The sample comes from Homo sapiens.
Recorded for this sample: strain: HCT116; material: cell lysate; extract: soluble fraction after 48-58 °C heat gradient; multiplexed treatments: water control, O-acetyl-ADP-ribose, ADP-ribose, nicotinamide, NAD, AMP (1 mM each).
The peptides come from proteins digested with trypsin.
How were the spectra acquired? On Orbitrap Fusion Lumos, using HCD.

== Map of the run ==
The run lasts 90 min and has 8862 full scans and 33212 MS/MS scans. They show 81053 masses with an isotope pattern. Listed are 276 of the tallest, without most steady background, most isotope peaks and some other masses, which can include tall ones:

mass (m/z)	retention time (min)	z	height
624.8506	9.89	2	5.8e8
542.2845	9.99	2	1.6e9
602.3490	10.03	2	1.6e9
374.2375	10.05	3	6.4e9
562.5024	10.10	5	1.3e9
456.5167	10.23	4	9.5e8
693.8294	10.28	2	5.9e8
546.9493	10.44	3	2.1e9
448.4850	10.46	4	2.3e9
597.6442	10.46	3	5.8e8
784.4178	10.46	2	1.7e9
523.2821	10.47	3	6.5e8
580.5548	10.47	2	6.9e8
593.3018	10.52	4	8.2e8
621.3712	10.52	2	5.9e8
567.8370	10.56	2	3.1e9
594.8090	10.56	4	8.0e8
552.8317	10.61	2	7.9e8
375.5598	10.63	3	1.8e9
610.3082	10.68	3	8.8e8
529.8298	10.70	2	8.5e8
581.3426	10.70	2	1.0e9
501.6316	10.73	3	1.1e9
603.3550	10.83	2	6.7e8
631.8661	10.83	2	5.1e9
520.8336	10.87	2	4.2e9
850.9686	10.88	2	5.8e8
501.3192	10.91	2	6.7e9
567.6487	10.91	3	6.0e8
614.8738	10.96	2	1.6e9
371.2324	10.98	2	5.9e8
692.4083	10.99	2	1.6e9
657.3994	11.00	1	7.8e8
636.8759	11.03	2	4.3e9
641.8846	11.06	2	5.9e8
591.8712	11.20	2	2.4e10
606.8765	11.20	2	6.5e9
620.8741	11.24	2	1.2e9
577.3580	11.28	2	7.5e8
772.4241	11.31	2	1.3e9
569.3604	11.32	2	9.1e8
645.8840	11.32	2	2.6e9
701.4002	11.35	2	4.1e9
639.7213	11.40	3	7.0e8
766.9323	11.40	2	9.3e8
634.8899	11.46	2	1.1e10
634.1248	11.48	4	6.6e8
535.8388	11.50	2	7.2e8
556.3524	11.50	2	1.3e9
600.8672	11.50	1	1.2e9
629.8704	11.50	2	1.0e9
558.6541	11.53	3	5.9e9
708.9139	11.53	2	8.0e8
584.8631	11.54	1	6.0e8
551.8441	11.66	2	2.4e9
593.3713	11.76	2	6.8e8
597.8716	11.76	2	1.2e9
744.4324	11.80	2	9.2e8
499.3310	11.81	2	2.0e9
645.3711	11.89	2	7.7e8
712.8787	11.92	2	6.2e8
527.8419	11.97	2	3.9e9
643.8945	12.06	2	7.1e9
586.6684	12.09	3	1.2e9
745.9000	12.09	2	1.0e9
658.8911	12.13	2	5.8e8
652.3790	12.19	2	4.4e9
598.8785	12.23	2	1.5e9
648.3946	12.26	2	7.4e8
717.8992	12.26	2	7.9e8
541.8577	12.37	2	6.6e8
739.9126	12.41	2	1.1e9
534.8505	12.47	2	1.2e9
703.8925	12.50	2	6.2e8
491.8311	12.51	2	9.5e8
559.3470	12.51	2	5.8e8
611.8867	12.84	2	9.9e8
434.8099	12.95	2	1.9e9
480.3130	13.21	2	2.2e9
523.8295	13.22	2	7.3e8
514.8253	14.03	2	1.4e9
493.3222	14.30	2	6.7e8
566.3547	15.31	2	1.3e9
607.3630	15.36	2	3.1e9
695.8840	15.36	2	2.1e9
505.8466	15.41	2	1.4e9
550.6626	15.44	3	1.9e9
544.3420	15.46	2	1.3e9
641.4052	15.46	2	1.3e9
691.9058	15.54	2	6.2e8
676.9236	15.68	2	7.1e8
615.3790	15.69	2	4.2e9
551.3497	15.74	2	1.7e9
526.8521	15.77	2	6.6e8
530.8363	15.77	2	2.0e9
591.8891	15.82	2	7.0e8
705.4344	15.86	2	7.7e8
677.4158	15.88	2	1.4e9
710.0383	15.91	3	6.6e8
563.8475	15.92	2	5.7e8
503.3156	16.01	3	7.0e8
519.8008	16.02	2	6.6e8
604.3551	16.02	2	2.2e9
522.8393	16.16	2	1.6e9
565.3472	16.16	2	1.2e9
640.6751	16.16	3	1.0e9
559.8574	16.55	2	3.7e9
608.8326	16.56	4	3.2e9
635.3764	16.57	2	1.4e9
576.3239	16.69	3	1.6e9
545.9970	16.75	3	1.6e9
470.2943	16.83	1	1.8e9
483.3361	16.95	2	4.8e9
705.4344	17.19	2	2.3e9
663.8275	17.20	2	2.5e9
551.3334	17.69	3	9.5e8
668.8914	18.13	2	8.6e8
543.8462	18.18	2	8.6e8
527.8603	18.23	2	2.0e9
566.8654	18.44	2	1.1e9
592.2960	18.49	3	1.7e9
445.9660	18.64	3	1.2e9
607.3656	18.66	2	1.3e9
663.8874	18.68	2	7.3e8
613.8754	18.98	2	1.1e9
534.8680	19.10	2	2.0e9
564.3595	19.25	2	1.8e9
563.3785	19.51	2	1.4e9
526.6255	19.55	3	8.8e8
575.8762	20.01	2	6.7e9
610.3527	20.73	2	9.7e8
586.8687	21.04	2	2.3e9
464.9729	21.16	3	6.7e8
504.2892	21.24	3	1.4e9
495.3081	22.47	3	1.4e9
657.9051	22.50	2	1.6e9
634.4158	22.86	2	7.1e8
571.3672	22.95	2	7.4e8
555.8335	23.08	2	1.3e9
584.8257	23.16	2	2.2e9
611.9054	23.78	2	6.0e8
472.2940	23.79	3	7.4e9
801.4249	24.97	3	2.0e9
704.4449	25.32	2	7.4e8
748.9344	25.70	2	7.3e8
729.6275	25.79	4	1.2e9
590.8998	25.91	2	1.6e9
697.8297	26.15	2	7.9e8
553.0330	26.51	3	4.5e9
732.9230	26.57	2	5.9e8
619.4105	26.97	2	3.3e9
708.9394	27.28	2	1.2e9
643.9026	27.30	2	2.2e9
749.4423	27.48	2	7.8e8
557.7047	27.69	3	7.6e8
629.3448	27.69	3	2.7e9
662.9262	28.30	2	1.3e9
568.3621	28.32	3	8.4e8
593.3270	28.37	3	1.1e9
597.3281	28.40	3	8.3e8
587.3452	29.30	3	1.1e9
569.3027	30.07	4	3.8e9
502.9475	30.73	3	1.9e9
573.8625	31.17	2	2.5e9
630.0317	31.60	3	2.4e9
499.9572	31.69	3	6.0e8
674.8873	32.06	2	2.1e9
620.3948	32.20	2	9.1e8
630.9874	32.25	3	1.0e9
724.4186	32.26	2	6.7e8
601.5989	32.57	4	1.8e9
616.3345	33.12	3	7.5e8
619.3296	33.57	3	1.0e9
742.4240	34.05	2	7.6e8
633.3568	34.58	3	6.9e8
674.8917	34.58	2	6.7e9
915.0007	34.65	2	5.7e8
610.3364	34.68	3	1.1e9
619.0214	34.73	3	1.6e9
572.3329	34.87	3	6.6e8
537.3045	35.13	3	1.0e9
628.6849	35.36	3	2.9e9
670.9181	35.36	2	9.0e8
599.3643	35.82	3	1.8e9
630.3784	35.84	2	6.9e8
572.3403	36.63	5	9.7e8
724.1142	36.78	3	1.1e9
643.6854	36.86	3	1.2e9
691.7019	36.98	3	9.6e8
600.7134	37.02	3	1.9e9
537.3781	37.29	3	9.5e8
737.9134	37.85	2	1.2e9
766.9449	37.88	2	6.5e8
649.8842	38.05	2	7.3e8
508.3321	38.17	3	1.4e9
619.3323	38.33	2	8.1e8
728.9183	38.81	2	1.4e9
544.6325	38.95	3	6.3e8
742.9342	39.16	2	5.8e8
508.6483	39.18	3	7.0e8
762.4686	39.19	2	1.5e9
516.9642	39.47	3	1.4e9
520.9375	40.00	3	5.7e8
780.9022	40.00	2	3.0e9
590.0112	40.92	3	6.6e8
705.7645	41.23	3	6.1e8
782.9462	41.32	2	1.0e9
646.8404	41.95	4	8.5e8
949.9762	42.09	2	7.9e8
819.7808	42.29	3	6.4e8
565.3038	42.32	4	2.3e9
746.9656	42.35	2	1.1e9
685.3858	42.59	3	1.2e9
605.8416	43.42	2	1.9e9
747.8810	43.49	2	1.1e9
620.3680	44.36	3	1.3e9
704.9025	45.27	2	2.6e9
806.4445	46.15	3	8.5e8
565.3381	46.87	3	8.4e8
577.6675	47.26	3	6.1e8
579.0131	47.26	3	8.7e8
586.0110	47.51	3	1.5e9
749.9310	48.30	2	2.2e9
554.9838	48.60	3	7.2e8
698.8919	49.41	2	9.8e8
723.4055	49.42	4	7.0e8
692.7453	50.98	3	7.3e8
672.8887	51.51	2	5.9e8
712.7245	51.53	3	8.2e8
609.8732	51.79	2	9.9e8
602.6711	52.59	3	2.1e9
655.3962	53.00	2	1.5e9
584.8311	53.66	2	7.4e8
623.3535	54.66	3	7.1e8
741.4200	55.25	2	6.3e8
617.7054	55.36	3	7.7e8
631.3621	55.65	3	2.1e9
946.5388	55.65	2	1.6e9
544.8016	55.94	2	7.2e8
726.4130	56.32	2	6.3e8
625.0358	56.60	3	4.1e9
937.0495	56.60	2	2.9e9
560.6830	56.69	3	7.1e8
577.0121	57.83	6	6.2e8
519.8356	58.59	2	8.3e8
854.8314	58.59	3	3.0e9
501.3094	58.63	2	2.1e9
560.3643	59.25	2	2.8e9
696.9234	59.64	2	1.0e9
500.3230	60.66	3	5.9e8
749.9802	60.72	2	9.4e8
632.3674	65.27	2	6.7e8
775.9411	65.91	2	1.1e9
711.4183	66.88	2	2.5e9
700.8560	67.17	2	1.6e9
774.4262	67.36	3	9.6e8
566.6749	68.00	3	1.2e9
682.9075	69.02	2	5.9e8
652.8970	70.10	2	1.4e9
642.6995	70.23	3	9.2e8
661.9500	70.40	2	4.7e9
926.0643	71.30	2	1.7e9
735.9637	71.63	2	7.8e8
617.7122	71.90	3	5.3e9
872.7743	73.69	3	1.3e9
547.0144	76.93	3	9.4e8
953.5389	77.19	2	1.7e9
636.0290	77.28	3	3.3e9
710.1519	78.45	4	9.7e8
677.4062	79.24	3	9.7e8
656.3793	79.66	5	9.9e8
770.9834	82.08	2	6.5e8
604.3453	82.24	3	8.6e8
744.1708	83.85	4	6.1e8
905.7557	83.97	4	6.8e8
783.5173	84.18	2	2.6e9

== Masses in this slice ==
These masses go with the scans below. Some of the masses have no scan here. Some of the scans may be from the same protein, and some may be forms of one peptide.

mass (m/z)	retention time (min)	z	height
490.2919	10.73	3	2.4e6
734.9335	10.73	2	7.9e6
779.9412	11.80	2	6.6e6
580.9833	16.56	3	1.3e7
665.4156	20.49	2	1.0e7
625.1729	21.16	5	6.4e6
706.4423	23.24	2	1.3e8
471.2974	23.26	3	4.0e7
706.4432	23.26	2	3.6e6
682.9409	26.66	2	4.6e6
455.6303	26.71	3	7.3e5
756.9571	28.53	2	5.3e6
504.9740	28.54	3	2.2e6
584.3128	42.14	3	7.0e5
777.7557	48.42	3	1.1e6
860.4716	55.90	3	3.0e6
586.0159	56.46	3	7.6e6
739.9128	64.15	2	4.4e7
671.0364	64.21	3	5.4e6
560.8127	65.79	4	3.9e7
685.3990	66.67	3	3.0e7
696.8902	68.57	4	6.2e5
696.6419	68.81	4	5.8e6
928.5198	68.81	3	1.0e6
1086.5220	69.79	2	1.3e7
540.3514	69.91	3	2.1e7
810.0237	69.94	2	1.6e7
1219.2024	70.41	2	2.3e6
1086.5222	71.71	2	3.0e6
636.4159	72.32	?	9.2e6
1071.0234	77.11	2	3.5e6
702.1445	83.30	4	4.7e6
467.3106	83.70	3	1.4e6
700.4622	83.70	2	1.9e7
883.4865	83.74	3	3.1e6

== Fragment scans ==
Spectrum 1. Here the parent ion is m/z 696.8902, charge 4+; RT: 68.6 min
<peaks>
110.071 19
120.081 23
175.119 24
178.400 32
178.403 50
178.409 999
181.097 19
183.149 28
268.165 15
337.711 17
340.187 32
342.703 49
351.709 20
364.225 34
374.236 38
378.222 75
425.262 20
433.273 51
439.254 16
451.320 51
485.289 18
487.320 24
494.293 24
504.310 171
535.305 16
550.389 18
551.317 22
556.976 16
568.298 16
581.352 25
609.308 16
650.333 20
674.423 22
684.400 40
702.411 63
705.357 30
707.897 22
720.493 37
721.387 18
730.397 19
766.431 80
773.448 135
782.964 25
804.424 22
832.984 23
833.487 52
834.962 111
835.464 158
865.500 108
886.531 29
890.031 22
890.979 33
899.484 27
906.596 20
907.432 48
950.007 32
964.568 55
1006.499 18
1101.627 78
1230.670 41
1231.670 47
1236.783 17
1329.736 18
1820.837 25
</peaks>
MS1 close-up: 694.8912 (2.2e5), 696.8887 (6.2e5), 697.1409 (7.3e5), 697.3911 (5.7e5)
Top candidate: (tmtpro)-TEDQEVITTDFGQVVLRPK(tmtpro) at M+1
P(correct): 70%
Protein: Sickle tail protein homolog (KIAA1217, Q5T5P2), if the peptide is right
Annotation: 451.32 y1 | 674.42 y9++ | 832.98 y12++ | 535.31 b2 | 650.33 b3 | 907.43 b5 | 1006.50 b6 | 773.45 y11-H2O++ | 120.08 immonium F | 833.49 y12++ isotope

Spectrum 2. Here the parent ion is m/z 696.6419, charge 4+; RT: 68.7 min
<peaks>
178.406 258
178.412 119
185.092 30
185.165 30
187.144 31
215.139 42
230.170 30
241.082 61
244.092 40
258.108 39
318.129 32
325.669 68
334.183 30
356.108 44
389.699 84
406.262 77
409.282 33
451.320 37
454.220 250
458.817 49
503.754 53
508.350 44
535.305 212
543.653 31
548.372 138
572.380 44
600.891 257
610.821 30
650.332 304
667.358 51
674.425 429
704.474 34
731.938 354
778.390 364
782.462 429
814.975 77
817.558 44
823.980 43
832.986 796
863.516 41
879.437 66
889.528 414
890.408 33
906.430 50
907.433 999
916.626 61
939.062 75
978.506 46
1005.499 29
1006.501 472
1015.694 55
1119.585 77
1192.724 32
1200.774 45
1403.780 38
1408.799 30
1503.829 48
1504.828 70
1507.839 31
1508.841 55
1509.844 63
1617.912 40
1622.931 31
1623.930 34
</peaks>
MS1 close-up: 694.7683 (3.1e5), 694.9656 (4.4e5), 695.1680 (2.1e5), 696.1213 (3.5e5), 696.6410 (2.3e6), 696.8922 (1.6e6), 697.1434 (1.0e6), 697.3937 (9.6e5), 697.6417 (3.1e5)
Top candidate: (tmtpro)-TEDQEVITTDFGQVVLRPK(tmtpro)
P(correct): 99%
Protein: Sickle tail protein homolog (KIAA1217, Q5T5P2)
Annotation: 451.32 y1 | 548.37 y2 | 704.47 y3 | 817.56 y4 | 409.28 y4++ | 916.63 y5 | 458.82 y5++ | 1015.69 y6 | 508.35 y6++ | 572.38 y7++ | 1200.77 y8 | 600.89 y8++ | 674.43 y9++ | 731.94 y10++ | 782.46 y11++ | 832.99 y12++ | 889.53 y13++ | 939.06 y14++ | 406.26 b1 | 535.31 b2 | 650.33 b3 | 778.39 b4 | 907.43 b5 | 1006.50 b6 | 1119.59 b7 | 823.98 y12-H2O++ | 890.41 b5-NH3 | 879.44 a5 | 978.51 a6 | 187.14 internal-IT-CO | 215.14 internal-IT | 244.09 internal-DQ | 258.11 internal-QE | 318.13 internal-TTD

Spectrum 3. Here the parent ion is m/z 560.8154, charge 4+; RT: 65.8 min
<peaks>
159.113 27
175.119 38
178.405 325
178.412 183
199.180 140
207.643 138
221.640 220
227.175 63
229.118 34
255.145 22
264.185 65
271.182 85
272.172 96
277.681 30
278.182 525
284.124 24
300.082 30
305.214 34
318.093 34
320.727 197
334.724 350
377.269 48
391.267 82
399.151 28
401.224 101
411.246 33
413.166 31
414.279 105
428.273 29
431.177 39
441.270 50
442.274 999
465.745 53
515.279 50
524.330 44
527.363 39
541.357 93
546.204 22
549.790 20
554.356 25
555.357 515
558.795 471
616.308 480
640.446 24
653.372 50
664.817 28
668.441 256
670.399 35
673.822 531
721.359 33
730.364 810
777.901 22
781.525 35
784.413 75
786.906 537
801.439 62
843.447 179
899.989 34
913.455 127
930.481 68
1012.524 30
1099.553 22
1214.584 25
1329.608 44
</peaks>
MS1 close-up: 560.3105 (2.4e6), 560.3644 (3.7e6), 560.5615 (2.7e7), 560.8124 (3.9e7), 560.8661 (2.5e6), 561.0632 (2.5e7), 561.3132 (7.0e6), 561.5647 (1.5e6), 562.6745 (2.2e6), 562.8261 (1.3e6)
Top candidate: (tmtpro)-HLLILDDSVEMEIRPR
P(correct): 99%
Protein: Dolichyl-diphosphooligosaccharide--protein glycosyltransferase subunit 1 (RPN1, P04843)
Annotation: 175.12 y1 | 272.17 y2 | 428.27 y3 | 541.36 y4 | 271.18 y4++ | 670.40 y5 | 801.44 y6 | 401.22 y6++ | 930.48 y7 | 465.75 y7++ | 515.28 y8++ | 558.80 y9++ | 616.31 y10++ | 673.82 y11++ | 730.36 y12++ | 786.91 y13++ | 843.45 y14++ | 899.99 y15++ | 442.27 b1 | 221.64 b1++ | 555.36 b2 | 278.18 b2++ | 668.44 b3 | 334.72 b3++ | 781.53 b4 | 391.27 b4++ | 255.15 y2-NH3 | 411.25 y3-NH3 | 524.33 y4-NH3 | 653.37 y5-NH3 | 784.41 y6-NH3 | 913.46 y7-NH3 | 1012.52 y8-NH3 | 1099.55 y9-NH3 | 549.79 y9-H2O++ | 1214.58 y10-NH3 | 1329.61 y11-NH3 | 664.82 y11-H2O++ | 721.36 y12-H2O++ | 777.90 y13-H2O++ | 414.28 a1 | 527.36 a2 | 640.45 a3 | 199.18 internal-LL-CO | 227.18 internal-LL | 229.12 internal-LD | 300.08 internal-DDS-H2O | 318.09 internal-DDS | 431.18 internal-LDDS | 305.21 tag ion

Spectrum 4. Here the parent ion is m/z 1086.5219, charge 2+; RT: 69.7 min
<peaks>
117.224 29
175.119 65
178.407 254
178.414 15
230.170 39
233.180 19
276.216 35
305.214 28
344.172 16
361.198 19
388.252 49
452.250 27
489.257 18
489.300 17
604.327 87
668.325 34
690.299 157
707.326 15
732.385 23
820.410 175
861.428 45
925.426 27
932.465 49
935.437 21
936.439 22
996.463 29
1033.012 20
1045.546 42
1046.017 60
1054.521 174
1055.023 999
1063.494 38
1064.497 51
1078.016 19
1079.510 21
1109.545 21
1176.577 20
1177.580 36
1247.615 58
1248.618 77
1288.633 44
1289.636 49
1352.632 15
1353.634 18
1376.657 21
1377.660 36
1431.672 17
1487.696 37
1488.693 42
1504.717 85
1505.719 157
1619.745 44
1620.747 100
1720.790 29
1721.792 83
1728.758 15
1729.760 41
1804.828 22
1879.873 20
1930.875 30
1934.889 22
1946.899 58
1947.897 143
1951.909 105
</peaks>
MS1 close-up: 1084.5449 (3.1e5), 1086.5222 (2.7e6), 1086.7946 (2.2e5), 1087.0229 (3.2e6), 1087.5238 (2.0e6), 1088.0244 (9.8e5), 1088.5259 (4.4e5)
Top candidate: (tmtpro)-M(ox)TDQEAIQDLW(diox)QWR
P(correct): 90%
Protein: Nucleophosmin (NPM1, P06748)
Annotation: 175.12 y1 | 361.20 y2 | 489.26 y3 | 707.33 y4 | 820.41 y5 | 935.44 y6 | 1063.49 y7 | 1176.58 y8 | 1247.62 y9 | 1376.66 y10 | 1504.72 y11 | 1619.75 y12 | 1720.79 y13 | 452.25 b1 | 668.33 b3 | 925.43 b5 | 996.46 b6 | 1109.55 b7 | 1352.63 b9 | 344.17 y2-NH3 | 690.30 y4-NH3 | 1487.70 y11-NH3 | 489.30 b2-CH4SO | 604.33 b3-CH4SO | 732.39 b4-CH4SO | 861.43 b5-CH4SO | 932.47 b6-CH4SO | 1045.55 b7-CH4SO | 1288.63 b9-CH4SO | 1054.52 prec-CH4SO++ | 1078.02 prec-NH3++ | 305.21 tag ion | 936.44 y6 isotope | 1248.62 y9 isotope | 1289.64 b9-CH4SO isotope | 1353.63 b9 isotope | 1488.69 y11-NH3 isotope

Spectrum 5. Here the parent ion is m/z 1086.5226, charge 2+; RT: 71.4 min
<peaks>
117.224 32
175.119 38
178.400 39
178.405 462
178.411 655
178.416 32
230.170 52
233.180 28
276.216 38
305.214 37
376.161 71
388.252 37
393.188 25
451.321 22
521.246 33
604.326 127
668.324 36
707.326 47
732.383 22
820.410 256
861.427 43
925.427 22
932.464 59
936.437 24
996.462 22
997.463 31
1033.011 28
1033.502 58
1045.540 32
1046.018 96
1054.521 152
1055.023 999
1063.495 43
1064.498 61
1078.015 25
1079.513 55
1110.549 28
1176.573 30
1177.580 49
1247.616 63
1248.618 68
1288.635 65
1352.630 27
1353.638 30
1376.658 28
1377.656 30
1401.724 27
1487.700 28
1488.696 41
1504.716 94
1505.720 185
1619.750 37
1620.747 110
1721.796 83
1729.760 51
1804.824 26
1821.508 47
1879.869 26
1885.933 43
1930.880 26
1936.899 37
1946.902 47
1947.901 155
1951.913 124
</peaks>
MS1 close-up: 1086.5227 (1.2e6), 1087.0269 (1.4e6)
The same precursor as scan 4, but 2 min later. A modification may sit on another residue here, which would move the fragments between the two sites. Recurring here: scan 4's y4, y5, y7, y8, y9, y10, y11 and y12.
Top candidate: (tmtpro)-M(ox)TDQEAIQDLWQW(diox)R
P(correct): 90%
Protein: Nucleophosmin (NPM1, P06748)
Annotation: 175.12 y1 | 393.19 y2 | 521.25 y3 | 707.33 y4 | 820.41 y5 | 1063.50 y7 | 1176.57 y8 | 1247.62 y9 | 1376.66 y10 | 1504.72 y11 | 1619.75 y12 | 668.32 b3 | 925.43 b5 | 996.46 b6 | 1352.63 b9 | 376.16 y2-NH3 | 1487.70 y11-NH3 | 604.33 b3-CH4SO | 732.38 b4-CH4SO | 861.43 b5-CH4SO | 932.46 b6-CH4SO | 1288.64 b9-CH4SO | 1401.72 b10-CH4SO | 1054.52 prec-CH4SO++ | 1078.02 prec-NH3++ | 305.21 tag ion | 1248.62 y9 isotope | 1353.64 b9 isotope | 1377.66 y10 isotope | 1488.70 y11-NH3 isotope

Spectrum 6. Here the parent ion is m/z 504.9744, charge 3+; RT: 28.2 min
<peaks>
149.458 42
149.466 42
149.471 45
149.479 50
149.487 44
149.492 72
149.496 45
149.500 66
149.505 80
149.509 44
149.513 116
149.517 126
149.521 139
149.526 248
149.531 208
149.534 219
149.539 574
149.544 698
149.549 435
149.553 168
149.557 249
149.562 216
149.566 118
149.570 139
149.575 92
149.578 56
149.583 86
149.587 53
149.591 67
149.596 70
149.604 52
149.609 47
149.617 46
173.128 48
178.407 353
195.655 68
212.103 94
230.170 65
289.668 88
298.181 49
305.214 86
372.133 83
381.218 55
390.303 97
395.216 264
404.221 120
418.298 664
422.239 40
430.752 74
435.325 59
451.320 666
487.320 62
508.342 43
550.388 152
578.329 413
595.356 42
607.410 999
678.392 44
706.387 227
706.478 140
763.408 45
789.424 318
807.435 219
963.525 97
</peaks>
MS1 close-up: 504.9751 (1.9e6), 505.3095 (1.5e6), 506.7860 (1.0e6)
Top candidate: (tmtpro)-IC(cam)QTVGVK(tmtpro)
P(correct): 99%
Protein: Tubulin-specific chaperone D (TBCD, Q9BTW9)
Annotation: 451.32 y1 | 550.39 y2 | 607.41 y3 | 706.48 y4 | 418.30 b1 | 578.33 b2 | 706.39 b3 | 807.44 b4 | 963.53 b6 | 789.42 b4-H2O | 390.30 a1 | 678.39 a3 | 305.21 tag ion

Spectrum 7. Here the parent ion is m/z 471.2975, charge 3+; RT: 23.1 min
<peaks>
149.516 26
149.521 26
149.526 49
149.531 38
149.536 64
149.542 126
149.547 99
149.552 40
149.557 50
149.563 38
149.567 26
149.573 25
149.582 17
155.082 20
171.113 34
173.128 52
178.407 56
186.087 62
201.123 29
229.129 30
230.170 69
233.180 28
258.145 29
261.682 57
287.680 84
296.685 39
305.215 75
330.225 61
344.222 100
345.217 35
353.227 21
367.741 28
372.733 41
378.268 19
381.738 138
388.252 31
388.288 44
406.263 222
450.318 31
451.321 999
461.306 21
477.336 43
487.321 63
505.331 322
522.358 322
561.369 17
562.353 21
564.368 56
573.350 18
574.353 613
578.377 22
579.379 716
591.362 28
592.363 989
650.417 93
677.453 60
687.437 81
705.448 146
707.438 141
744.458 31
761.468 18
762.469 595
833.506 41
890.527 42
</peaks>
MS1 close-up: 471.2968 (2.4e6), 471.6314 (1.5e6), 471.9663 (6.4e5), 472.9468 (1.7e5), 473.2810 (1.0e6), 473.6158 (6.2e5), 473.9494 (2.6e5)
Top candidate: (tmtpro)-TVSLGAGAK(tmtpro)
P(correct): 99%
Protein: Nucleophosmin (NPM1, P06748)
Annotation: 451.32 y1 | 522.36 y2 | 261.68 y2++ | 579.38 y3 | 650.42 y4 | 707.44 y5 | 406.26 b1 | 505.33 b2 | 592.36 b3 | 705.45 b4 | 762.47 b5 | 833.51 b6 | 890.53 b7 | 561.37 y3-H2O | 562.35 y3-NH3 | 487.32 b2-H2O | 574.35 b3-H2O | 687.44 b4-H2O | 744.46 b5-H2O | 378.27 a1 | 477.34 a2 | 564.37 a3 | 677.45 a4 | 171.11 internal-LG | 173.13 internal-SL-CO | 186.09 internal-GAG | 201.12 internal-SL | 258.15 internal-SLG | 305.22 tag ion

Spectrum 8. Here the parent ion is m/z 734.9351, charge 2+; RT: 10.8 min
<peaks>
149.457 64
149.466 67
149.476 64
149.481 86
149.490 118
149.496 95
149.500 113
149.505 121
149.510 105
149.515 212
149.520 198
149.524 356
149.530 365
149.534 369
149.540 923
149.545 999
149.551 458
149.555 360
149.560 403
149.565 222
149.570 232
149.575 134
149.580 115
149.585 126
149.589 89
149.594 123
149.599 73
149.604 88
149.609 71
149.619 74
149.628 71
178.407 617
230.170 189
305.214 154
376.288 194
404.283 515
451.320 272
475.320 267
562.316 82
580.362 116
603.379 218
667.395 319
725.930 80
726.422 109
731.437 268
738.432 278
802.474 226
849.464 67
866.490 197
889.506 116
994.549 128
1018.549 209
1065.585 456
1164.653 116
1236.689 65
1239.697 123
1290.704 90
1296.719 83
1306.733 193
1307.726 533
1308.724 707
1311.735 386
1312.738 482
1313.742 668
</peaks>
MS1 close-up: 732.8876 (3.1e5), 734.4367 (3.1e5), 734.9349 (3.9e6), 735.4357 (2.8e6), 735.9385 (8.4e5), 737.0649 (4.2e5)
Top candidate: (tmtpro)-VAQQASEK(tmtpro)
P(correct): 99%
Protein: Tubulin-specific chaperone D (TBCD, Q9BTW9)
Annotation: 451.32 y1 | 580.36 y2 | 667.40 y3 | 738.43 y4 | 866.49 y5 | 994.55 y6 | 1065.59 y7 | 404.28 b1 | 475.32 b2 | 603.38 b3 | 731.44 b4 | 802.47 b5 | 889.51 b6 | 1018.55 b7 | 849.46 y5-NH3 | 376.29 a1 | 725.93 prec-H2O++ | 726.42 prec-NH3++ | 305.21 tag ion

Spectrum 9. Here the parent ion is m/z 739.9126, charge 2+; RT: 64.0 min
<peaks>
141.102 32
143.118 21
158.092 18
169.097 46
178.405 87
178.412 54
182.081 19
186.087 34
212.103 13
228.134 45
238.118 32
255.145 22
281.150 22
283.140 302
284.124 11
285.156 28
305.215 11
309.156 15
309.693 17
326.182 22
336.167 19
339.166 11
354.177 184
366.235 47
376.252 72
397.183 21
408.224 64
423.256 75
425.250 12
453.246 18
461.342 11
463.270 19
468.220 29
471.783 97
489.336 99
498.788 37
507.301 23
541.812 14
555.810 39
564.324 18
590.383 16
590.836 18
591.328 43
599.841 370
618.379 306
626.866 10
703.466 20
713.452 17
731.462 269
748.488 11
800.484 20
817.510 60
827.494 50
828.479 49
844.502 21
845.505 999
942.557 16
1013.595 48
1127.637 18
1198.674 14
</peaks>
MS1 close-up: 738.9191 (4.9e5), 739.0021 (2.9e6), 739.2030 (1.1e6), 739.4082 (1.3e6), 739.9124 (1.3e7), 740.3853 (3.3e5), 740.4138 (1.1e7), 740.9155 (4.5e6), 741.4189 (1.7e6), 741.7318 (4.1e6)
Top candidate: (tmtpro)-AIELNPANAVY
P(correct): 99%
Protein: Small glutamine-rich tetratricopeptide repeat-containing protein alpha (SGTA, O43765)
Annotation: 182.08 y1 | 281.15 y2 | 376.25 b1 | 489.34 b2 | 618.38 b3 | 731.46 b4 | 845.51 b5 | 942.56 b6 | 1013.60 b7 | 1127.64 b8 | 1198.67 b9 | 713.45 b4-H2O | 827.49 b5-H2O | 828.48 b5-NH3 | 461.34 a2 | 590.38 a3 | 703.47 a4 | 817.51 a5 | 141.10 internal-PA-CO | 158.09 internal-AN-CO | 169.10 internal-PA | 186.09 internal-AN | 212.10 internal-NP | 228.13 internal-LN | 283.14 internal-NPA | 285.16 internal-NAV | 354.18 internal-PANA | 397.18 internal-NPAN | 453.25 internal-PANAV | 305.22 tag ion

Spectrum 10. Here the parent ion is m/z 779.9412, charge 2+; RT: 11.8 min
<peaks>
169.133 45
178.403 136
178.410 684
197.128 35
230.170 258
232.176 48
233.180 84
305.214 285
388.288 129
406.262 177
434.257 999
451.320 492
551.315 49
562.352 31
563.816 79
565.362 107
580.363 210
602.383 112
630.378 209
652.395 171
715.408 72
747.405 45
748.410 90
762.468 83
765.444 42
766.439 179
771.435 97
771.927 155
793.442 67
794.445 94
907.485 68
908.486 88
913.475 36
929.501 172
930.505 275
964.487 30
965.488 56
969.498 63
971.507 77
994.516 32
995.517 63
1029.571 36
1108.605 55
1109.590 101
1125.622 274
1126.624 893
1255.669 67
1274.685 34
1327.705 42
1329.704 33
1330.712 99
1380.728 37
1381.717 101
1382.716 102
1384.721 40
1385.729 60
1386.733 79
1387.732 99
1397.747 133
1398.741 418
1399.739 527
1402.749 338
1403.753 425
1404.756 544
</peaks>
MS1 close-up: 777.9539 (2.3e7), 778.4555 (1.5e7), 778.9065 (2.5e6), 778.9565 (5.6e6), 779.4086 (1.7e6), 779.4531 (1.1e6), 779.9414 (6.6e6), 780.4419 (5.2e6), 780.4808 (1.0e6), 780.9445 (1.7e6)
Top candidate: (tmtpro)-EPVYNSNK(tmtpro)
P(correct): 99%
Protein: Rho GTPase-activating protein 26 (ARHGAP26, Q9UNA1)
Annotation: 451.32 y1 | 565.36 y2 | 652.40 y3 | 766.44 y4 | 929.50 y5 | 1125.62 y7 | 434.26 b1 | 630.38 b3 | 793.44 b4 | 907.49 b5 | 994.52 b6 | 1108.61 y7-NH3 | 406.26 a1 | 602.38 a3 | 765.44 a4 | 305.21 tag ion

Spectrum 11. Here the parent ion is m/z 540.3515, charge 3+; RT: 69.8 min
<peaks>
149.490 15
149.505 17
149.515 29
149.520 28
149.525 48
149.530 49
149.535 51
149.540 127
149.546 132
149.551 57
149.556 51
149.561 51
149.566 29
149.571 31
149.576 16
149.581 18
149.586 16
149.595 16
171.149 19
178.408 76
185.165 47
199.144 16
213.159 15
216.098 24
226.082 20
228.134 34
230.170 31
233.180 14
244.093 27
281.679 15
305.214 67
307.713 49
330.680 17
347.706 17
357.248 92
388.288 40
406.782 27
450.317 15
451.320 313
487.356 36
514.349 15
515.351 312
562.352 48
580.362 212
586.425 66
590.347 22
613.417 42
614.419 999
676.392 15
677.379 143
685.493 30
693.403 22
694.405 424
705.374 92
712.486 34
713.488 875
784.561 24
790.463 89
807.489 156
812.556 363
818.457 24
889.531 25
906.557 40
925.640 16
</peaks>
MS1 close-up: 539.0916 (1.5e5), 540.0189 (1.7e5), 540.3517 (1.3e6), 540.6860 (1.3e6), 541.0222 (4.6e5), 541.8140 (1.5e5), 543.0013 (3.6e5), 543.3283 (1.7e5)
Top candidate: (tmtpro)-PLVVVINEK(tmtpro)
P(correct): 99%
Protein: Isoform 2 of UDP-N-acetylglucosamine transferase subunit ALG13 (ALG13, Q9NP73-2) (or a close relative)
Annotation: 451.32 y1 | 580.36 y2 | 694.41 y3 | 347.71 y3++ | 807.49 y4 | 906.56 y5 | 515.35 b2 | 614.42 b3 | 713.49 b4 | 812.56 b5 | 925.64 b6 | 562.35 y2-H2O | 281.68 y2-H2O++ | 676.39 y3-H2O | 677.38 y3-NH3 | 790.46 y4-NH3 | 889.53 y5-NH3 | 487.36 a2 | 586.43 a3 | 685.49 a4 | 784.56 a5 | 171.15 internal-VV-CO | 185.17 internal-LV-CO | 199.14 internal-VV | 213.16 internal-LV | 216.10 internal-NE-CO | 226.08 internal-NE-H2O | 228.13 internal-IN | 244.09 internal-NE | 305.21 tag ion

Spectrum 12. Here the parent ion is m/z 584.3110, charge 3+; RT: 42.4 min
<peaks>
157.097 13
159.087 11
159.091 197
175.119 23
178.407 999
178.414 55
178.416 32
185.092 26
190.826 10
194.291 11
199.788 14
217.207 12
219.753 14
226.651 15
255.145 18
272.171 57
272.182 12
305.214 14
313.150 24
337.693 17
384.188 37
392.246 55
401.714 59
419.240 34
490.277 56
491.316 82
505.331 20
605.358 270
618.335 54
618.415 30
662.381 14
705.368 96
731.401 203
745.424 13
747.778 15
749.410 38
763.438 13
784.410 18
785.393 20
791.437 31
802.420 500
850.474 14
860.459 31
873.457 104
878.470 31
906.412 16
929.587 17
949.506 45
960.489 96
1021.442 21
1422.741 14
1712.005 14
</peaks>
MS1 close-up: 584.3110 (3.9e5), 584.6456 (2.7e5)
Top candidate: (tmtpro)-SVNWSAPSQAFPR
P(correct): 99%
Protein: Tubulin-specific chaperone D (TBCD, Q9BTW9)
Annotation: 175.12 y1 | 272.17 y2 | 419.24 y3 | 490.28 y4 | 618.34 y5 | 705.37 y6 | 802.42 y7 | 401.71 y7++ | 873.46 y8 | 960.49 y9 | 392.25 b1 | 491.32 b2 | 605.36 b3 | 791.44 b4 | 878.47 b5 | 949.51 b6 | 255.15 y2-NH3 | 784.41 y7-H2O | 785.39 y7-NH3 | 860.46 b5-H2O | 763.44 a4 | 850.47 a5 | 157.10 internal-PS-CO | 185.09 internal-PS | 313.15 internal-PSQ | 384.19 internal-APSQ | 159.09 immonium W | 305.21 tag ion

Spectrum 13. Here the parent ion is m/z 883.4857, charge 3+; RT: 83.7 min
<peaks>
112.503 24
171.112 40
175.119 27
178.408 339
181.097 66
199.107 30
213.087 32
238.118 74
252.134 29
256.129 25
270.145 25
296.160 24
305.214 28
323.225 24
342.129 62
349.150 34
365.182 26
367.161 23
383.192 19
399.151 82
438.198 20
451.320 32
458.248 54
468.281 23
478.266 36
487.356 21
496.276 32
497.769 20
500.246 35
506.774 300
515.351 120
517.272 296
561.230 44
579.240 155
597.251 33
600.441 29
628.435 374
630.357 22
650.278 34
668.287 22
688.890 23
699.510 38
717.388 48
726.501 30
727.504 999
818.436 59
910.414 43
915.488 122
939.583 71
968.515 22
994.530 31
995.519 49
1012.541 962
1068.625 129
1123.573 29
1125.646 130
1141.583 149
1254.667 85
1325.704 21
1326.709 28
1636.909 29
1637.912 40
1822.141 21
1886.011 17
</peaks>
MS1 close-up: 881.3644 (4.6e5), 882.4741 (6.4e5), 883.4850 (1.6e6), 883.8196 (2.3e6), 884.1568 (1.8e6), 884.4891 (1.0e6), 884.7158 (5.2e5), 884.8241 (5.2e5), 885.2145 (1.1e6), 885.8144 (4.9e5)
Top candidate: (tmtpro)-PLLVPDEGPTALEPPTSIPSASR
P(correct): 99%
Protein: Sickle tail protein homolog (KIAA1217, Q5T5P2)
Annotation: 175.12 y1 | 517.27 y5 | 630.36 y6 | 717.39 y7 | 818.44 y8 | 915.49 y9 | 458.25 y9++ | 1012.54 y10 | 506.77 y10++ | 1141.58 y11 | 1254.67 y12 | 1325.70 y13 | 515.35 b2 | 628.44 b3 | 727.50 b4 | 939.58 b6 | 1068.63 b7 | 1125.65 b8 | 1636.91 b13 | 500.25 y5-NH3 | 994.53 y10-H2O | 995.52 y10-NH3 | 497.77 y10-H2O++ | 1123.57 y11-H2O | 487.36 a2 | 600.44 a3 | 699.51 a4 | 171.11 internal-PT-CO | 181.10 internal-PT-H2O | 199.11 internal-PT | 213.09 internal-PD | 238.12 internal-GPT-H2O | 252.13 internal-PTA-H2O | 256.13 internal-GPT | 270.15 internal-PTA | 296.16 internal-PPT | 342.13 internal-PDE | 383.19 internal-PPTS | 399.15 internal-PDEG | 496.28 internal-PPTSI | 597.25 internal-PDEGPT | 305.21 tag ion | 1326.71 y13 isotope | 1637.91 b13 isotope

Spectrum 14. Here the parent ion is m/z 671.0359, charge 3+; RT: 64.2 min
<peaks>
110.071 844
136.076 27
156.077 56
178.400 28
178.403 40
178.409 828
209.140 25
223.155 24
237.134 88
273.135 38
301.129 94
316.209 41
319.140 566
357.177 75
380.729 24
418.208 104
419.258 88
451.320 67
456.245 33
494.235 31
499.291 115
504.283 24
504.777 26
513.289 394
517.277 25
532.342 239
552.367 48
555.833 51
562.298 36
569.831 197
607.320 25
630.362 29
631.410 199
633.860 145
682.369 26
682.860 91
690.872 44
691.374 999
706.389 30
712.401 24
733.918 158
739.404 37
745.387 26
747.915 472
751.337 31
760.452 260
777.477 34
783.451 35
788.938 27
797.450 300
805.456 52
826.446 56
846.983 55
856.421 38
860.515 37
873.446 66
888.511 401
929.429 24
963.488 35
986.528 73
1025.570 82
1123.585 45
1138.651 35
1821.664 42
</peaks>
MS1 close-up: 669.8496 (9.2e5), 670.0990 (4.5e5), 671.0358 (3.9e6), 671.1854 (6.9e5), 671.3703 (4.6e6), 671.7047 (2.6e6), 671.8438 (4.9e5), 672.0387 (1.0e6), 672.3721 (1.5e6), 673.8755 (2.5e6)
Top candidate: (tmtpro)-NLVEQHIQDIVVHY
P(correct): 99%
Protein: Dolichyl-diphosphooligosaccharide--protein glycosyltransferase subunit 1 (RPN1, P04843)
Annotation: 319.14 y2 | 418.21 y3 | 517.28 y4 | 630.36 y5 | 745.39 y6 | 873.45 y7 | 986.53 y8 | 1123.59 y9 | 562.30 y9++ | 419.26 b1 | 532.34 b2 | 631.41 b3 | 760.45 b4 | 888.51 b5 | 1025.57 b6 | 513.29 b6++ | 1138.65 b7 | 569.83 b7++ | 633.86 b8++ | 691.37 b9++ | 747.92 b10++ | 797.45 b11++ | 846.98 b12++ | 301.13 y2-H2O | 856.42 y7-NH3 | 504.28 b6-H2O++ | 504.78 b6-NH3++ | 682.37 b9-H2O++ | 682.86 b9-NH3++ | 739.40 b10-NH3++ | 788.94 b11-NH3++ | 860.52 a5 | 209.14 internal-VH-CO | 237.13 internal-VH | 357.18 internal-VEQ | 456.25 internal-QDIV | 494.24 internal-VEQH | 110.07 immonium H | 136.08 immonium Y

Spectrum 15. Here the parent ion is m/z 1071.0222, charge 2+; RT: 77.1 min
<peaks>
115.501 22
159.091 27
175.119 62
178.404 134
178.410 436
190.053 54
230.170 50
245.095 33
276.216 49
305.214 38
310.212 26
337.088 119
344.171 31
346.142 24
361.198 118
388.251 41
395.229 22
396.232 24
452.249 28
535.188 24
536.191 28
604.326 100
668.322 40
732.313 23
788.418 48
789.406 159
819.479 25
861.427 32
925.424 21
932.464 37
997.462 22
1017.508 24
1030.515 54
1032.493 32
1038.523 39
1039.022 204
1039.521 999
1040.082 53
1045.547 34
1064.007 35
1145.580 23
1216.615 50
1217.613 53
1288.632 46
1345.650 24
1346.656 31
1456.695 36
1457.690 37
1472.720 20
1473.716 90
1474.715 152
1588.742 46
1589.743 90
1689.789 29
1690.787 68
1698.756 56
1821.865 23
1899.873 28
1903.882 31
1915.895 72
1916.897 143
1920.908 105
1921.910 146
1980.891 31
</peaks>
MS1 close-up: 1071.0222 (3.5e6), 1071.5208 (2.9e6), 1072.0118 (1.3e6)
Relative to scan 4, this peptide measures about 31.00 Da lighter. The peaks in common include that scan's b1, b3, b5, y1 and y2. Shifted by that mass: that scan's y5 to 789.41, y7 to 1032.49, y8 to 1145.58, y9 to 1216.62, y10 to 1345.65.
Top candidate: (tmtpro)-M(ox)TDQEAIQDLWQ(deam)WR
P(correct): 75%
Not ruled out: (tmtpro)-M(ox)TDQEAIQ(deam)DLWQWR (confidence 20%)
Protein: Nucleophosmin (NPM1, P06748)
Annotation for the first candidate: 175.12 y1 | 361.20 y2 | 789.41 y5 | 1032.49 y7 | 1145.58 y8 | 1216.62 y9 | 1345.65 y10 | 1473.72 y11 | 1588.74 y12 | 1689.79 y13 | 452.25 b1 | 668.32 b3 | 925.42 b5 | 344.17 y2-NH3 | 1456.70 y11-NH3 | 604.33 b3-CH4SO | 861.43 b5-CH4SO | 932.46 b6-CH4SO | 1045.55 b7-CH4SO | 1288.63 b9-CH4SO | 1039.02 prec-CH4SO++ | 159.09 immonium W | 305.21 tag ion | 1217.61 y9 isotope | 1346.66 y10 isotope | 1457.69 y11-NH3 isotope | 1474.72 y11 isotope

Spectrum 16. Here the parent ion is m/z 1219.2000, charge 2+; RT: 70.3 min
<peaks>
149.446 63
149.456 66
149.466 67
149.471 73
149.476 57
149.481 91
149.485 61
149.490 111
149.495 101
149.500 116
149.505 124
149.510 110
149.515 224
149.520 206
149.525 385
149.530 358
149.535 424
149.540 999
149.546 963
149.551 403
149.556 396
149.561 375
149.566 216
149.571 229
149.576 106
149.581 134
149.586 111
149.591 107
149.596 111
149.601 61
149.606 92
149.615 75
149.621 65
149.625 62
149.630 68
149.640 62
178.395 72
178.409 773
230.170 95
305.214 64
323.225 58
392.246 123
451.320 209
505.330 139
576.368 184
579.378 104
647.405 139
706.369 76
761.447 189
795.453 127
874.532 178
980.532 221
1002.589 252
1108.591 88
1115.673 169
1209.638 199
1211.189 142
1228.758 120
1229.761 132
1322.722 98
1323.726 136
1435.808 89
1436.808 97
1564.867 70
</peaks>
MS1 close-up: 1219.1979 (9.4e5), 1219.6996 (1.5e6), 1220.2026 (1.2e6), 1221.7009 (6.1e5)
Top candidate: (tmtpro)-SLAANLQLLTQGQSEQK(tmtpro)
P(correct): 99%
Protein: Tubulin-specific chaperone D (TBCD, Q9BTW9)
Annotation: 451.32 y1 | 579.38 y2 | 795.45 y4 | 980.53 y6 | 1108.59 y7 | 1209.64 y8 | 1322.72 y9 | 1435.81 y10 | 392.25 b1 | 505.33 b2 | 576.37 b3 | 647.41 b4 | 761.45 b5 | 874.53 b6 | 1002.59 b7 | 1115.67 b8 | 1228.76 b9 | 305.21 tag ion | 1229.76 b9 isotope | 1323.73 y9 isotope | 1436.81 y10 isotope

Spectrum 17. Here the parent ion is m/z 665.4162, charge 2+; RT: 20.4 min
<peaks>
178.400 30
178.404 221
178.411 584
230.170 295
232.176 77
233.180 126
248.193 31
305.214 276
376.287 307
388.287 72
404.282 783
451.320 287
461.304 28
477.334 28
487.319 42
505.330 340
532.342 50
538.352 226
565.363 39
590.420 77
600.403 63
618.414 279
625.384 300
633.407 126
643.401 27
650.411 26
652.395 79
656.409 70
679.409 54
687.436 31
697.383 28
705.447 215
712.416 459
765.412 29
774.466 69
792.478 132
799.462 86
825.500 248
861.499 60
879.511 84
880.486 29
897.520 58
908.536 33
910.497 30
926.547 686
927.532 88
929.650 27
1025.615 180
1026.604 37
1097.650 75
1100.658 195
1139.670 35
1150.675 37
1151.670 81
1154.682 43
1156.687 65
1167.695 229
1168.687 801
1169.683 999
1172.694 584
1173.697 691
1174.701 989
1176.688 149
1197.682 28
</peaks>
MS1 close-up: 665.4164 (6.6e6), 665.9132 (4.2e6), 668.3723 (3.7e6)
Top candidate: (tmtpro)-VTLSSSK(tmtpro)
P(correct): 99%
Protein: WASH complex subunit 2A (WASHC2A, Q641Q2)
Annotation: 451.32 y1 | 538.35 y2 | 625.38 y3 | 712.42 y4 | 825.50 y5 | 926.55 y6 | 404.28 b1 | 505.33 b2 | 618.41 b3 | 705.45 b4 | 792.48 b5 | 879.51 b6 | 908.54 y6-H2O | 487.32 b2-H2O | 600.40 b3-H2O | 687.44 b4-H2O | 774.47 b5-H2O | 861.50 b6-H2O | 376.29 a1 | 477.33 a2 | 590.42 a3 | 656.41 prec-H2O++ | 305.21 tag ion

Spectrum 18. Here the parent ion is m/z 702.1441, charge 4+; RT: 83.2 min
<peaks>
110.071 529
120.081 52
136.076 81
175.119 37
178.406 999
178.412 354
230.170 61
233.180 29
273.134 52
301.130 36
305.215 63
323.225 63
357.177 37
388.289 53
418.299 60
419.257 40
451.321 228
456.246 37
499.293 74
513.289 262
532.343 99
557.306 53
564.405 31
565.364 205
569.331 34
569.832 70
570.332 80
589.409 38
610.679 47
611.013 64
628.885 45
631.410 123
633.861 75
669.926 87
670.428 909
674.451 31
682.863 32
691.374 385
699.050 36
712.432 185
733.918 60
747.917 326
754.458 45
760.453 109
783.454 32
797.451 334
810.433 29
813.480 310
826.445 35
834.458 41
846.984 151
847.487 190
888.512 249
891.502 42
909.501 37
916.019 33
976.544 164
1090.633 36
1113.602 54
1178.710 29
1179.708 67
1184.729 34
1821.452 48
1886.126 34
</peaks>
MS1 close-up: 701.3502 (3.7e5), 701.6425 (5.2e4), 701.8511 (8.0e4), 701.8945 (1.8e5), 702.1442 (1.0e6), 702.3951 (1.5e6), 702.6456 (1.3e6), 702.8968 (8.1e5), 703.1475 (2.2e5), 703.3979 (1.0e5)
Compared with scan 14, this peptide measures about 794.46 Da heavier. The peaks in common include that scan's b5, b6++, b7++, b8++, b9++, b10++, b11++ and b12++. Moved by the same mass: scan 14's y2 to 1113.60 (y6 here).
Top candidate: (tmtpro)-NLVEQHIQDIVVHYTFNK(tmtpro)
P(correct): 99%
Protein: Dolichyl-diphosphooligosaccharide--protein glycosyltransferase subunit 1 (RPN1, P04843)
Annotation: 451.32 y1 | 565.36 y2 | 712.43 y3 | 813.48 y4 | 976.54 y5 | 1113.60 y6 | 557.31 y6++ | 834.46 y11++ | 419.26 b1 | 532.34 b2 | 631.41 b3 | 760.45 b4 | 888.51 b5 | 513.29 b6++ | 569.83 b7++ | 633.86 b8++ | 691.37 b9++ | 747.92 b10++ | 797.45 b11++ | 846.98 b12++ | 610.68 b13+++ | 682.86 b9-NH3++ | 273.13 internal-HY-CO | 301.13 internal-HY | 357.18 internal-VEQ | 456.25 internal-QDIV | 110.07 immonium H | 120.08 immonium F | 136.08 immonium Y | 305.22 tag ion | 570.33 b7++ isotope | 611.01 b13+++ isotope | 847.49 b12++ isotope

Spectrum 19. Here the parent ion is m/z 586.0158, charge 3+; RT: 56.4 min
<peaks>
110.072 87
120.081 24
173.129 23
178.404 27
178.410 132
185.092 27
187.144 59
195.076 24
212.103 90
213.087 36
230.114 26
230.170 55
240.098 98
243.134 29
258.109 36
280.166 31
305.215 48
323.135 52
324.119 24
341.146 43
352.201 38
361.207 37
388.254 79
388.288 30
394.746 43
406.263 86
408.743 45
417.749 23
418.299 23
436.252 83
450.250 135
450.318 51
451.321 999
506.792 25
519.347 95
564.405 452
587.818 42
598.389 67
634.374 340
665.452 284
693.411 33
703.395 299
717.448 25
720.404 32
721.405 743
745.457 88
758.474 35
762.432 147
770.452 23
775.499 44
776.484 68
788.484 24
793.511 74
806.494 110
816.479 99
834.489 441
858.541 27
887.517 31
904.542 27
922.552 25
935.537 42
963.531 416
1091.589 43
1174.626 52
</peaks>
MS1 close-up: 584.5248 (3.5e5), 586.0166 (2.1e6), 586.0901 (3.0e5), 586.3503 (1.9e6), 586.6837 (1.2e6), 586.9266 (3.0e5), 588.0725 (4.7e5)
Top candidate: (tmtpro)-TLDSLEQTIK(tmtpro)
P(correct): 99%
Protein: Sickle tail protein homolog (KIAA1217, Q5T5P2)
Annotation: 451.32 y1 | 564.41 y2 | 665.45 y3 | 793.51 y4 | 922.55 y5 | 406.26 b1 | 519.35 b2 | 634.37 b3 | 721.41 b4 | 834.49 b5 | 963.53 b6 | 1091.59 b7 | 775.50 y4-H2O | 776.48 y4-NH3 | 388.25 y4-H2O++ | 904.54 y5-H2O | 703.40 b4-H2O | 816.48 b5-H2O | 1174.63 b8-H2O | 693.41 a4 | 806.49 a5 | 935.54 a6 | 212.10 internal-QT-H2O | 230.11 internal-QT | 240.10 internal-EQ-H2O | 243.13 internal-LE | 258.11 internal-EQ | 305.22 tag ion

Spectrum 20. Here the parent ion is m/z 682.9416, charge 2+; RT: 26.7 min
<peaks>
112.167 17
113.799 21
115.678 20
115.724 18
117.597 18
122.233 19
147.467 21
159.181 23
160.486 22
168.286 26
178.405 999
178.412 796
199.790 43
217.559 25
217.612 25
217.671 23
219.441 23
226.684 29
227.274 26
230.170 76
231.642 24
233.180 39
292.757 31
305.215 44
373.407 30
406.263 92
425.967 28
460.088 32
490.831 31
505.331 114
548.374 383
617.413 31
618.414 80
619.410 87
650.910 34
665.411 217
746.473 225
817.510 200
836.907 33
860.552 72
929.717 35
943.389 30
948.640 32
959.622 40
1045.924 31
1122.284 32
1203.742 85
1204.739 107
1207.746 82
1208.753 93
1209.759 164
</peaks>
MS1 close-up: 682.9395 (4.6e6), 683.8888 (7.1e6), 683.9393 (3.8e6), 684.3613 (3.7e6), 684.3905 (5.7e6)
Top candidate: (tmtpro)-TVLQAPK(tmtpro)
P(correct): 95%
Protein: Epithelial splicing regulatory protein 2 (ESRP2, Q9H6T0)
Annotation: 548.37 y2 | 619.41 y3 | 860.55 y5 | 959.62 y6 | 406.26 b1 | 505.33 b2 | 618.41 b3 | 746.47 b4 | 817.51 b5 | 305.22 tag ion

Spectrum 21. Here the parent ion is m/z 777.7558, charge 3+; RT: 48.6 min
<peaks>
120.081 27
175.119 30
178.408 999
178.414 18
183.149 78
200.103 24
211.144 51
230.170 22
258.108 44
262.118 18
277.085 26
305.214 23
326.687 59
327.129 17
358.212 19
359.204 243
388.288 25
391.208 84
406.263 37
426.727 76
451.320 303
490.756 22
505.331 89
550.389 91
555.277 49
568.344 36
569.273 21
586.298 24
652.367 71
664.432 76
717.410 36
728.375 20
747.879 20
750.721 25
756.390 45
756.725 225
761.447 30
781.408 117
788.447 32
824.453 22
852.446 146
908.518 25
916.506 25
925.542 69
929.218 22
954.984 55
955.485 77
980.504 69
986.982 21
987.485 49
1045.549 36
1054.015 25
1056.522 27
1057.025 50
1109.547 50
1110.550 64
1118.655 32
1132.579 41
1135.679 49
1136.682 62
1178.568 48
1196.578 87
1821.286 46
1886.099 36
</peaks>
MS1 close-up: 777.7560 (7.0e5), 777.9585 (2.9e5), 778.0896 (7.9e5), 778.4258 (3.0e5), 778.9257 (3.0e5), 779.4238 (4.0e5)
Top candidate: (tmtpro)-TVM(ox)EAQESPLFNNVK(tmtpro)
P(correct): 99%
Protein: Vacuolar protein-sorting-associated protein 25 (VPS25, Q9BRG1)
Annotation: 451.32 y1 | 550.39 y2 | 664.43 y3 | 925.54 y5 | 1135.68 y7 | 568.34 y7++ | 406.26 b1 | 505.33 b2 | 652.37 b3 | 781.41 b4 | 852.45 b5 | 980.50 b6 | 1109.55 b7 | 1196.58 b8 | 761.45 y4-NH3 | 908.52 y5-NH3 | 1118.66 y7-NH3 | 954.98 y14-NH3++ | 717.41 b4-CH4SO | 788.45 b5-CH4SO | 916.51 b6-CH4SO | 1045.55 b7-CH4SO | 1132.58 b8-CH4SO | 1178.57 b8-H2O | 824.45 a5 | 358.21 internal-PLF | 586.30 internal-PLFNN | 120.08 immonium F | 305.21 tag ion | 955.49 y14-NH3++ isotope | 1110.55 b7 isotope | 1136.68 y7 isotope

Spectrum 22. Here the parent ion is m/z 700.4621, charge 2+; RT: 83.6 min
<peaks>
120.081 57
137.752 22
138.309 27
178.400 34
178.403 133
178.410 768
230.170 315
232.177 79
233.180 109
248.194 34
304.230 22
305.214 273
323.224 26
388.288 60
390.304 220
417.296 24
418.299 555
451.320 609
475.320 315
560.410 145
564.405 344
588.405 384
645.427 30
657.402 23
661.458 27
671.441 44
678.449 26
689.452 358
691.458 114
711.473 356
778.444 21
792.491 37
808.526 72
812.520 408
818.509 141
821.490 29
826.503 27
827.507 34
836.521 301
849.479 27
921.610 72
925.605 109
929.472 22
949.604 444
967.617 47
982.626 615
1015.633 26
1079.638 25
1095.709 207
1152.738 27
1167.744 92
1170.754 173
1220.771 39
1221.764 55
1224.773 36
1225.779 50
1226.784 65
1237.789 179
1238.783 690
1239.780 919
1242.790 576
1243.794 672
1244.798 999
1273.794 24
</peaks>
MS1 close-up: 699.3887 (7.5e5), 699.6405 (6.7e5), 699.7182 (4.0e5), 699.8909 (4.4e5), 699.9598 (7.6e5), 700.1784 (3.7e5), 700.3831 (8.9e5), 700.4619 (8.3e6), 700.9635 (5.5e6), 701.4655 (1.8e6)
Top candidate: (tmtpro)-LGLTFLK(tmtpro)
P(correct): 98%
Protein: Tubulin-specific chaperone D (TBCD, Q9BTW9) (or a close relative)
Annotation: 451.32 y1 | 564.41 y2 | 711.47 y3 | 812.52 y4 | 925.61 y5 | 982.63 y6 | 418.30 b1 | 475.32 b2 | 588.41 b3 | 689.45 b4 | 836.52 b5 | 949.60 b6 | 671.44 b4-H2O | 818.51 b5-H2O | 390.30 a1 | 560.41 a3 | 661.46 a4 | 808.53 a5 | 921.61 a6 | 691.46 prec-H2O++ | 120.08 immonium F | 305.21 tag ion

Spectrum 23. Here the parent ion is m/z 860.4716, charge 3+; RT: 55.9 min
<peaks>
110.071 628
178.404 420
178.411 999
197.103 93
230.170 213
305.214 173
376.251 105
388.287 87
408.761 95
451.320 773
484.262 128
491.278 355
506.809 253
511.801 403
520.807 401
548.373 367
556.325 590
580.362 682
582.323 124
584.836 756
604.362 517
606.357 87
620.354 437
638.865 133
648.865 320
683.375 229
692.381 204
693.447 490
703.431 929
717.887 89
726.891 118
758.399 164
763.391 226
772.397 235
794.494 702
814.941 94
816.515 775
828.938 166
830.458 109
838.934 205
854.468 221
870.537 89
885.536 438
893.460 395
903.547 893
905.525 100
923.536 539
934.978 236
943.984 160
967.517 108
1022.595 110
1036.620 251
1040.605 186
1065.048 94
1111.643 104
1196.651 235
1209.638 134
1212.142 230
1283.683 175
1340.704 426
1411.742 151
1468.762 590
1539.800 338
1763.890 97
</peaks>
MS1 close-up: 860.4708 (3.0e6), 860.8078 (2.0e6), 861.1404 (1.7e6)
Top candidate: (tmtpro)-ADLVISHAGAGSC(cam)LETLEK(tmtpro)
P(correct): 99%
Protein: Isoform 2 of UDP-N-acetylglucosamine transferase subunit ALG13 (ALG13, Q9NP73-2) (or a close relative)
Annotation: 451.32 y1 | 580.36 y2 | 693.45 y3 | 794.49 y4 | 923.54 y5 | 1036.62 y6 | 1196.65 y7 | 1283.68 y8 | 1340.70 y9 | 1411.74 y10 | 1468.76 y11 | 1539.80 y12 | 838.93 y13++ | 1763.89 y14 | 376.25 b1 | 491.28 b2 | 604.36 b3 | 703.43 b4 | 816.52 b5 | 903.55 b6 | 1040.61 b7 | 520.81 b7++ | 1111.64 b8 | 556.33 b8++ | 584.84 b9++ | 620.35 b10++ | 648.87 b11++ | 692.38 b12++ | 772.40 b13++ | 828.94 b14++ | 893.46 b15++ | 943.98 b16++ | 1065.05 b18++ | 905.53 y5-H2O | 885.54 b6-H2O | 1022.60 b7-H2O | 511.80 b7-H2O++ | 683.38 b12-H2O++ | 763.39 b13-H2O++ | 934.98 b16-H2O++ | 854.47 prec-H2O+++ | 110.07 immonium H | 305.21 tag ion

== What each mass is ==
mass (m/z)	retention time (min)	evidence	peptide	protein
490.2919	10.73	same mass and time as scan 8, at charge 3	(tmtpro)-VAQQASEK(tmtpro)	TBCD
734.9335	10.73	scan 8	(tmtpro)-VAQQASEK(tmtpro)	TBCD
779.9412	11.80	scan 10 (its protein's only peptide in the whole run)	(tmtpro)-EPVYNSNK(tmtpro)	ARHGAP26 (rests on one peptide)
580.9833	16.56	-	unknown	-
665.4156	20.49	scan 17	(tmtpro)-VTLSSSK(tmtpro)	WASHC2A
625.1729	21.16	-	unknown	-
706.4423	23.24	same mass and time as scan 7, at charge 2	(tmtpro)-TVSLGAGAK(tmtpro)	NPM1
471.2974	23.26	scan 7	(tmtpro)-TVSLGAGAK(tmtpro)	NPM1
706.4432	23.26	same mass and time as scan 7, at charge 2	(tmtpro)-TVSLGAGAK(tmtpro)	NPM1
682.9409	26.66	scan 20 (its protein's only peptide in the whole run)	(tmtpro)-TVLQAPK(tmtpro)	ESRP2 (rests on one peptide)
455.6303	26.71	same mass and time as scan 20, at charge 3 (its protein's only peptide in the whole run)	(tmtpro)-TVLQAPK(tmtpro)	ESRP2 (rests on one peptide)
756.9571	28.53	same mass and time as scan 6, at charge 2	(tmtpro)-IC(cam)QTVGVK(tmtpro)	TBCD
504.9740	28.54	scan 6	(tmtpro)-IC(cam)QTVGVK(tmtpro)	TBCD
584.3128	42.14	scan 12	(tmtpro)-SVNWSAPSQAFPR	TBCD
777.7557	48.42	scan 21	(tmtpro)-TVM(ox)EAQESPLFNNVK(tmtpro)	VPS25
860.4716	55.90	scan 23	(tmtpro)-ADLVISHAGAGSC(cam)LETLEK(tmtpro)	ALG13 (or a close relative)
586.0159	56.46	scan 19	(tmtpro)-TLDSLEQTIK(tmtpro)	KIAA1217
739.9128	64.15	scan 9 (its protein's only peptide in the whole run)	(tmtpro)-AIELNPANAVY	SGTA (rests on one peptide)
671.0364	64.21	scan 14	(tmtpro)-NLVEQHIQDIVVHY	RPN1
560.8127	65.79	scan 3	(tmtpro)-HLLILDDSVEMEIRPR	RPN1
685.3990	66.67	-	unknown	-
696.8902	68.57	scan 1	(tmtpro)-TEDQEVITTDFGQVVLRPK(tmtpro) at M+1 (uncertain)	KIAA1217, if the peptide is right
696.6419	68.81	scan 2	(tmtpro)-TEDQEVITTDFGQVVLRPK(tmtpro)	KIAA1217
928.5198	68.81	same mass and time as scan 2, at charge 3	(tmtpro)-TEDQEVITTDFGQVVLRPK(tmtpro)	KIAA1217
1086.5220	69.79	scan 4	(tmtpro)-M(ox)TDQEAIQDLW(diox)QWR	NPM1
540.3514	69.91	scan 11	(tmtpro)-PLVVVINEK(tmtpro)	ALG13 (or a close relative)
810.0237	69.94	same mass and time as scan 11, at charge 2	(tmtpro)-PLVVVINEK(tmtpro)	ALG13 (or a close relative)
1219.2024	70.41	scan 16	(tmtpro)-SLAANLQLLTQGQSEQK(tmtpro)	TBCD
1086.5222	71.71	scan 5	(tmtpro)-M(ox)TDQEAIQDLWQW(diox)R	NPM1
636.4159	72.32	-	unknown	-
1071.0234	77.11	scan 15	(tmtpro)-M(ox)TDQEAIQDLWQ(deam)WR (site uncertain)	NPM1
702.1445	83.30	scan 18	(tmtpro)-NLVEQHIQDIVVHYTFNK(tmtpro)	RPN1
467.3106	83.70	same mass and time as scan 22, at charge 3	(tmtpro)-LGLTFLK(tmtpro)	TBCD (or a close relative)
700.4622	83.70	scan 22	(tmtpro)-LGLTFLK(tmtpro)	TBCD (or a close relative)
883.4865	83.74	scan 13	(tmtpro)-PLLVPDEGPTALEPPTSIPSASR	KIAA1217

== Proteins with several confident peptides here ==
- Scans 2, 13 and 19: 3 peptides of Sickle tail protein homolog (KIAA1217, Q5T5P2). These scans cover residues 1335-1353, 1665-1674 and 1714-1736 of its 1943 residues. Scan 1 may belong here too.
- Scans 3, 14 and 18: 3 peptides of Dolichyl-diphosphooligosaccharide--protein glycosyltransferase subunit 1 (RPN1, P04843). These scans cover residues 304-319 and 415-432 of its 607 residues.
- Scans 4, 5, 7 and 15: 2 peptides of Nucleophosmin (NPM1, P06748). These scans cover residues 46-54 and 278-291 of its 294 residues.
- Scans 6, 8, 12, 16 and 22: 5 peptides of Tubulin-specific chaperone D (TBCD, Q9BTW9). These scans cover residues 304-310, 324-340, 825-832, 906-913 and 956-968 of its 1192 residues. 1 of the peptides could also come from a close relative.
- Scans 11 and 23: 2 peptides of Isoform 2 of UDP-N-acetylglucosamine transferase subunit ALG13 (ALG13, Q9NP73-2). These scans cover residues 74-92 and 95-103 of its 165 residues. Each could also come from a close relative.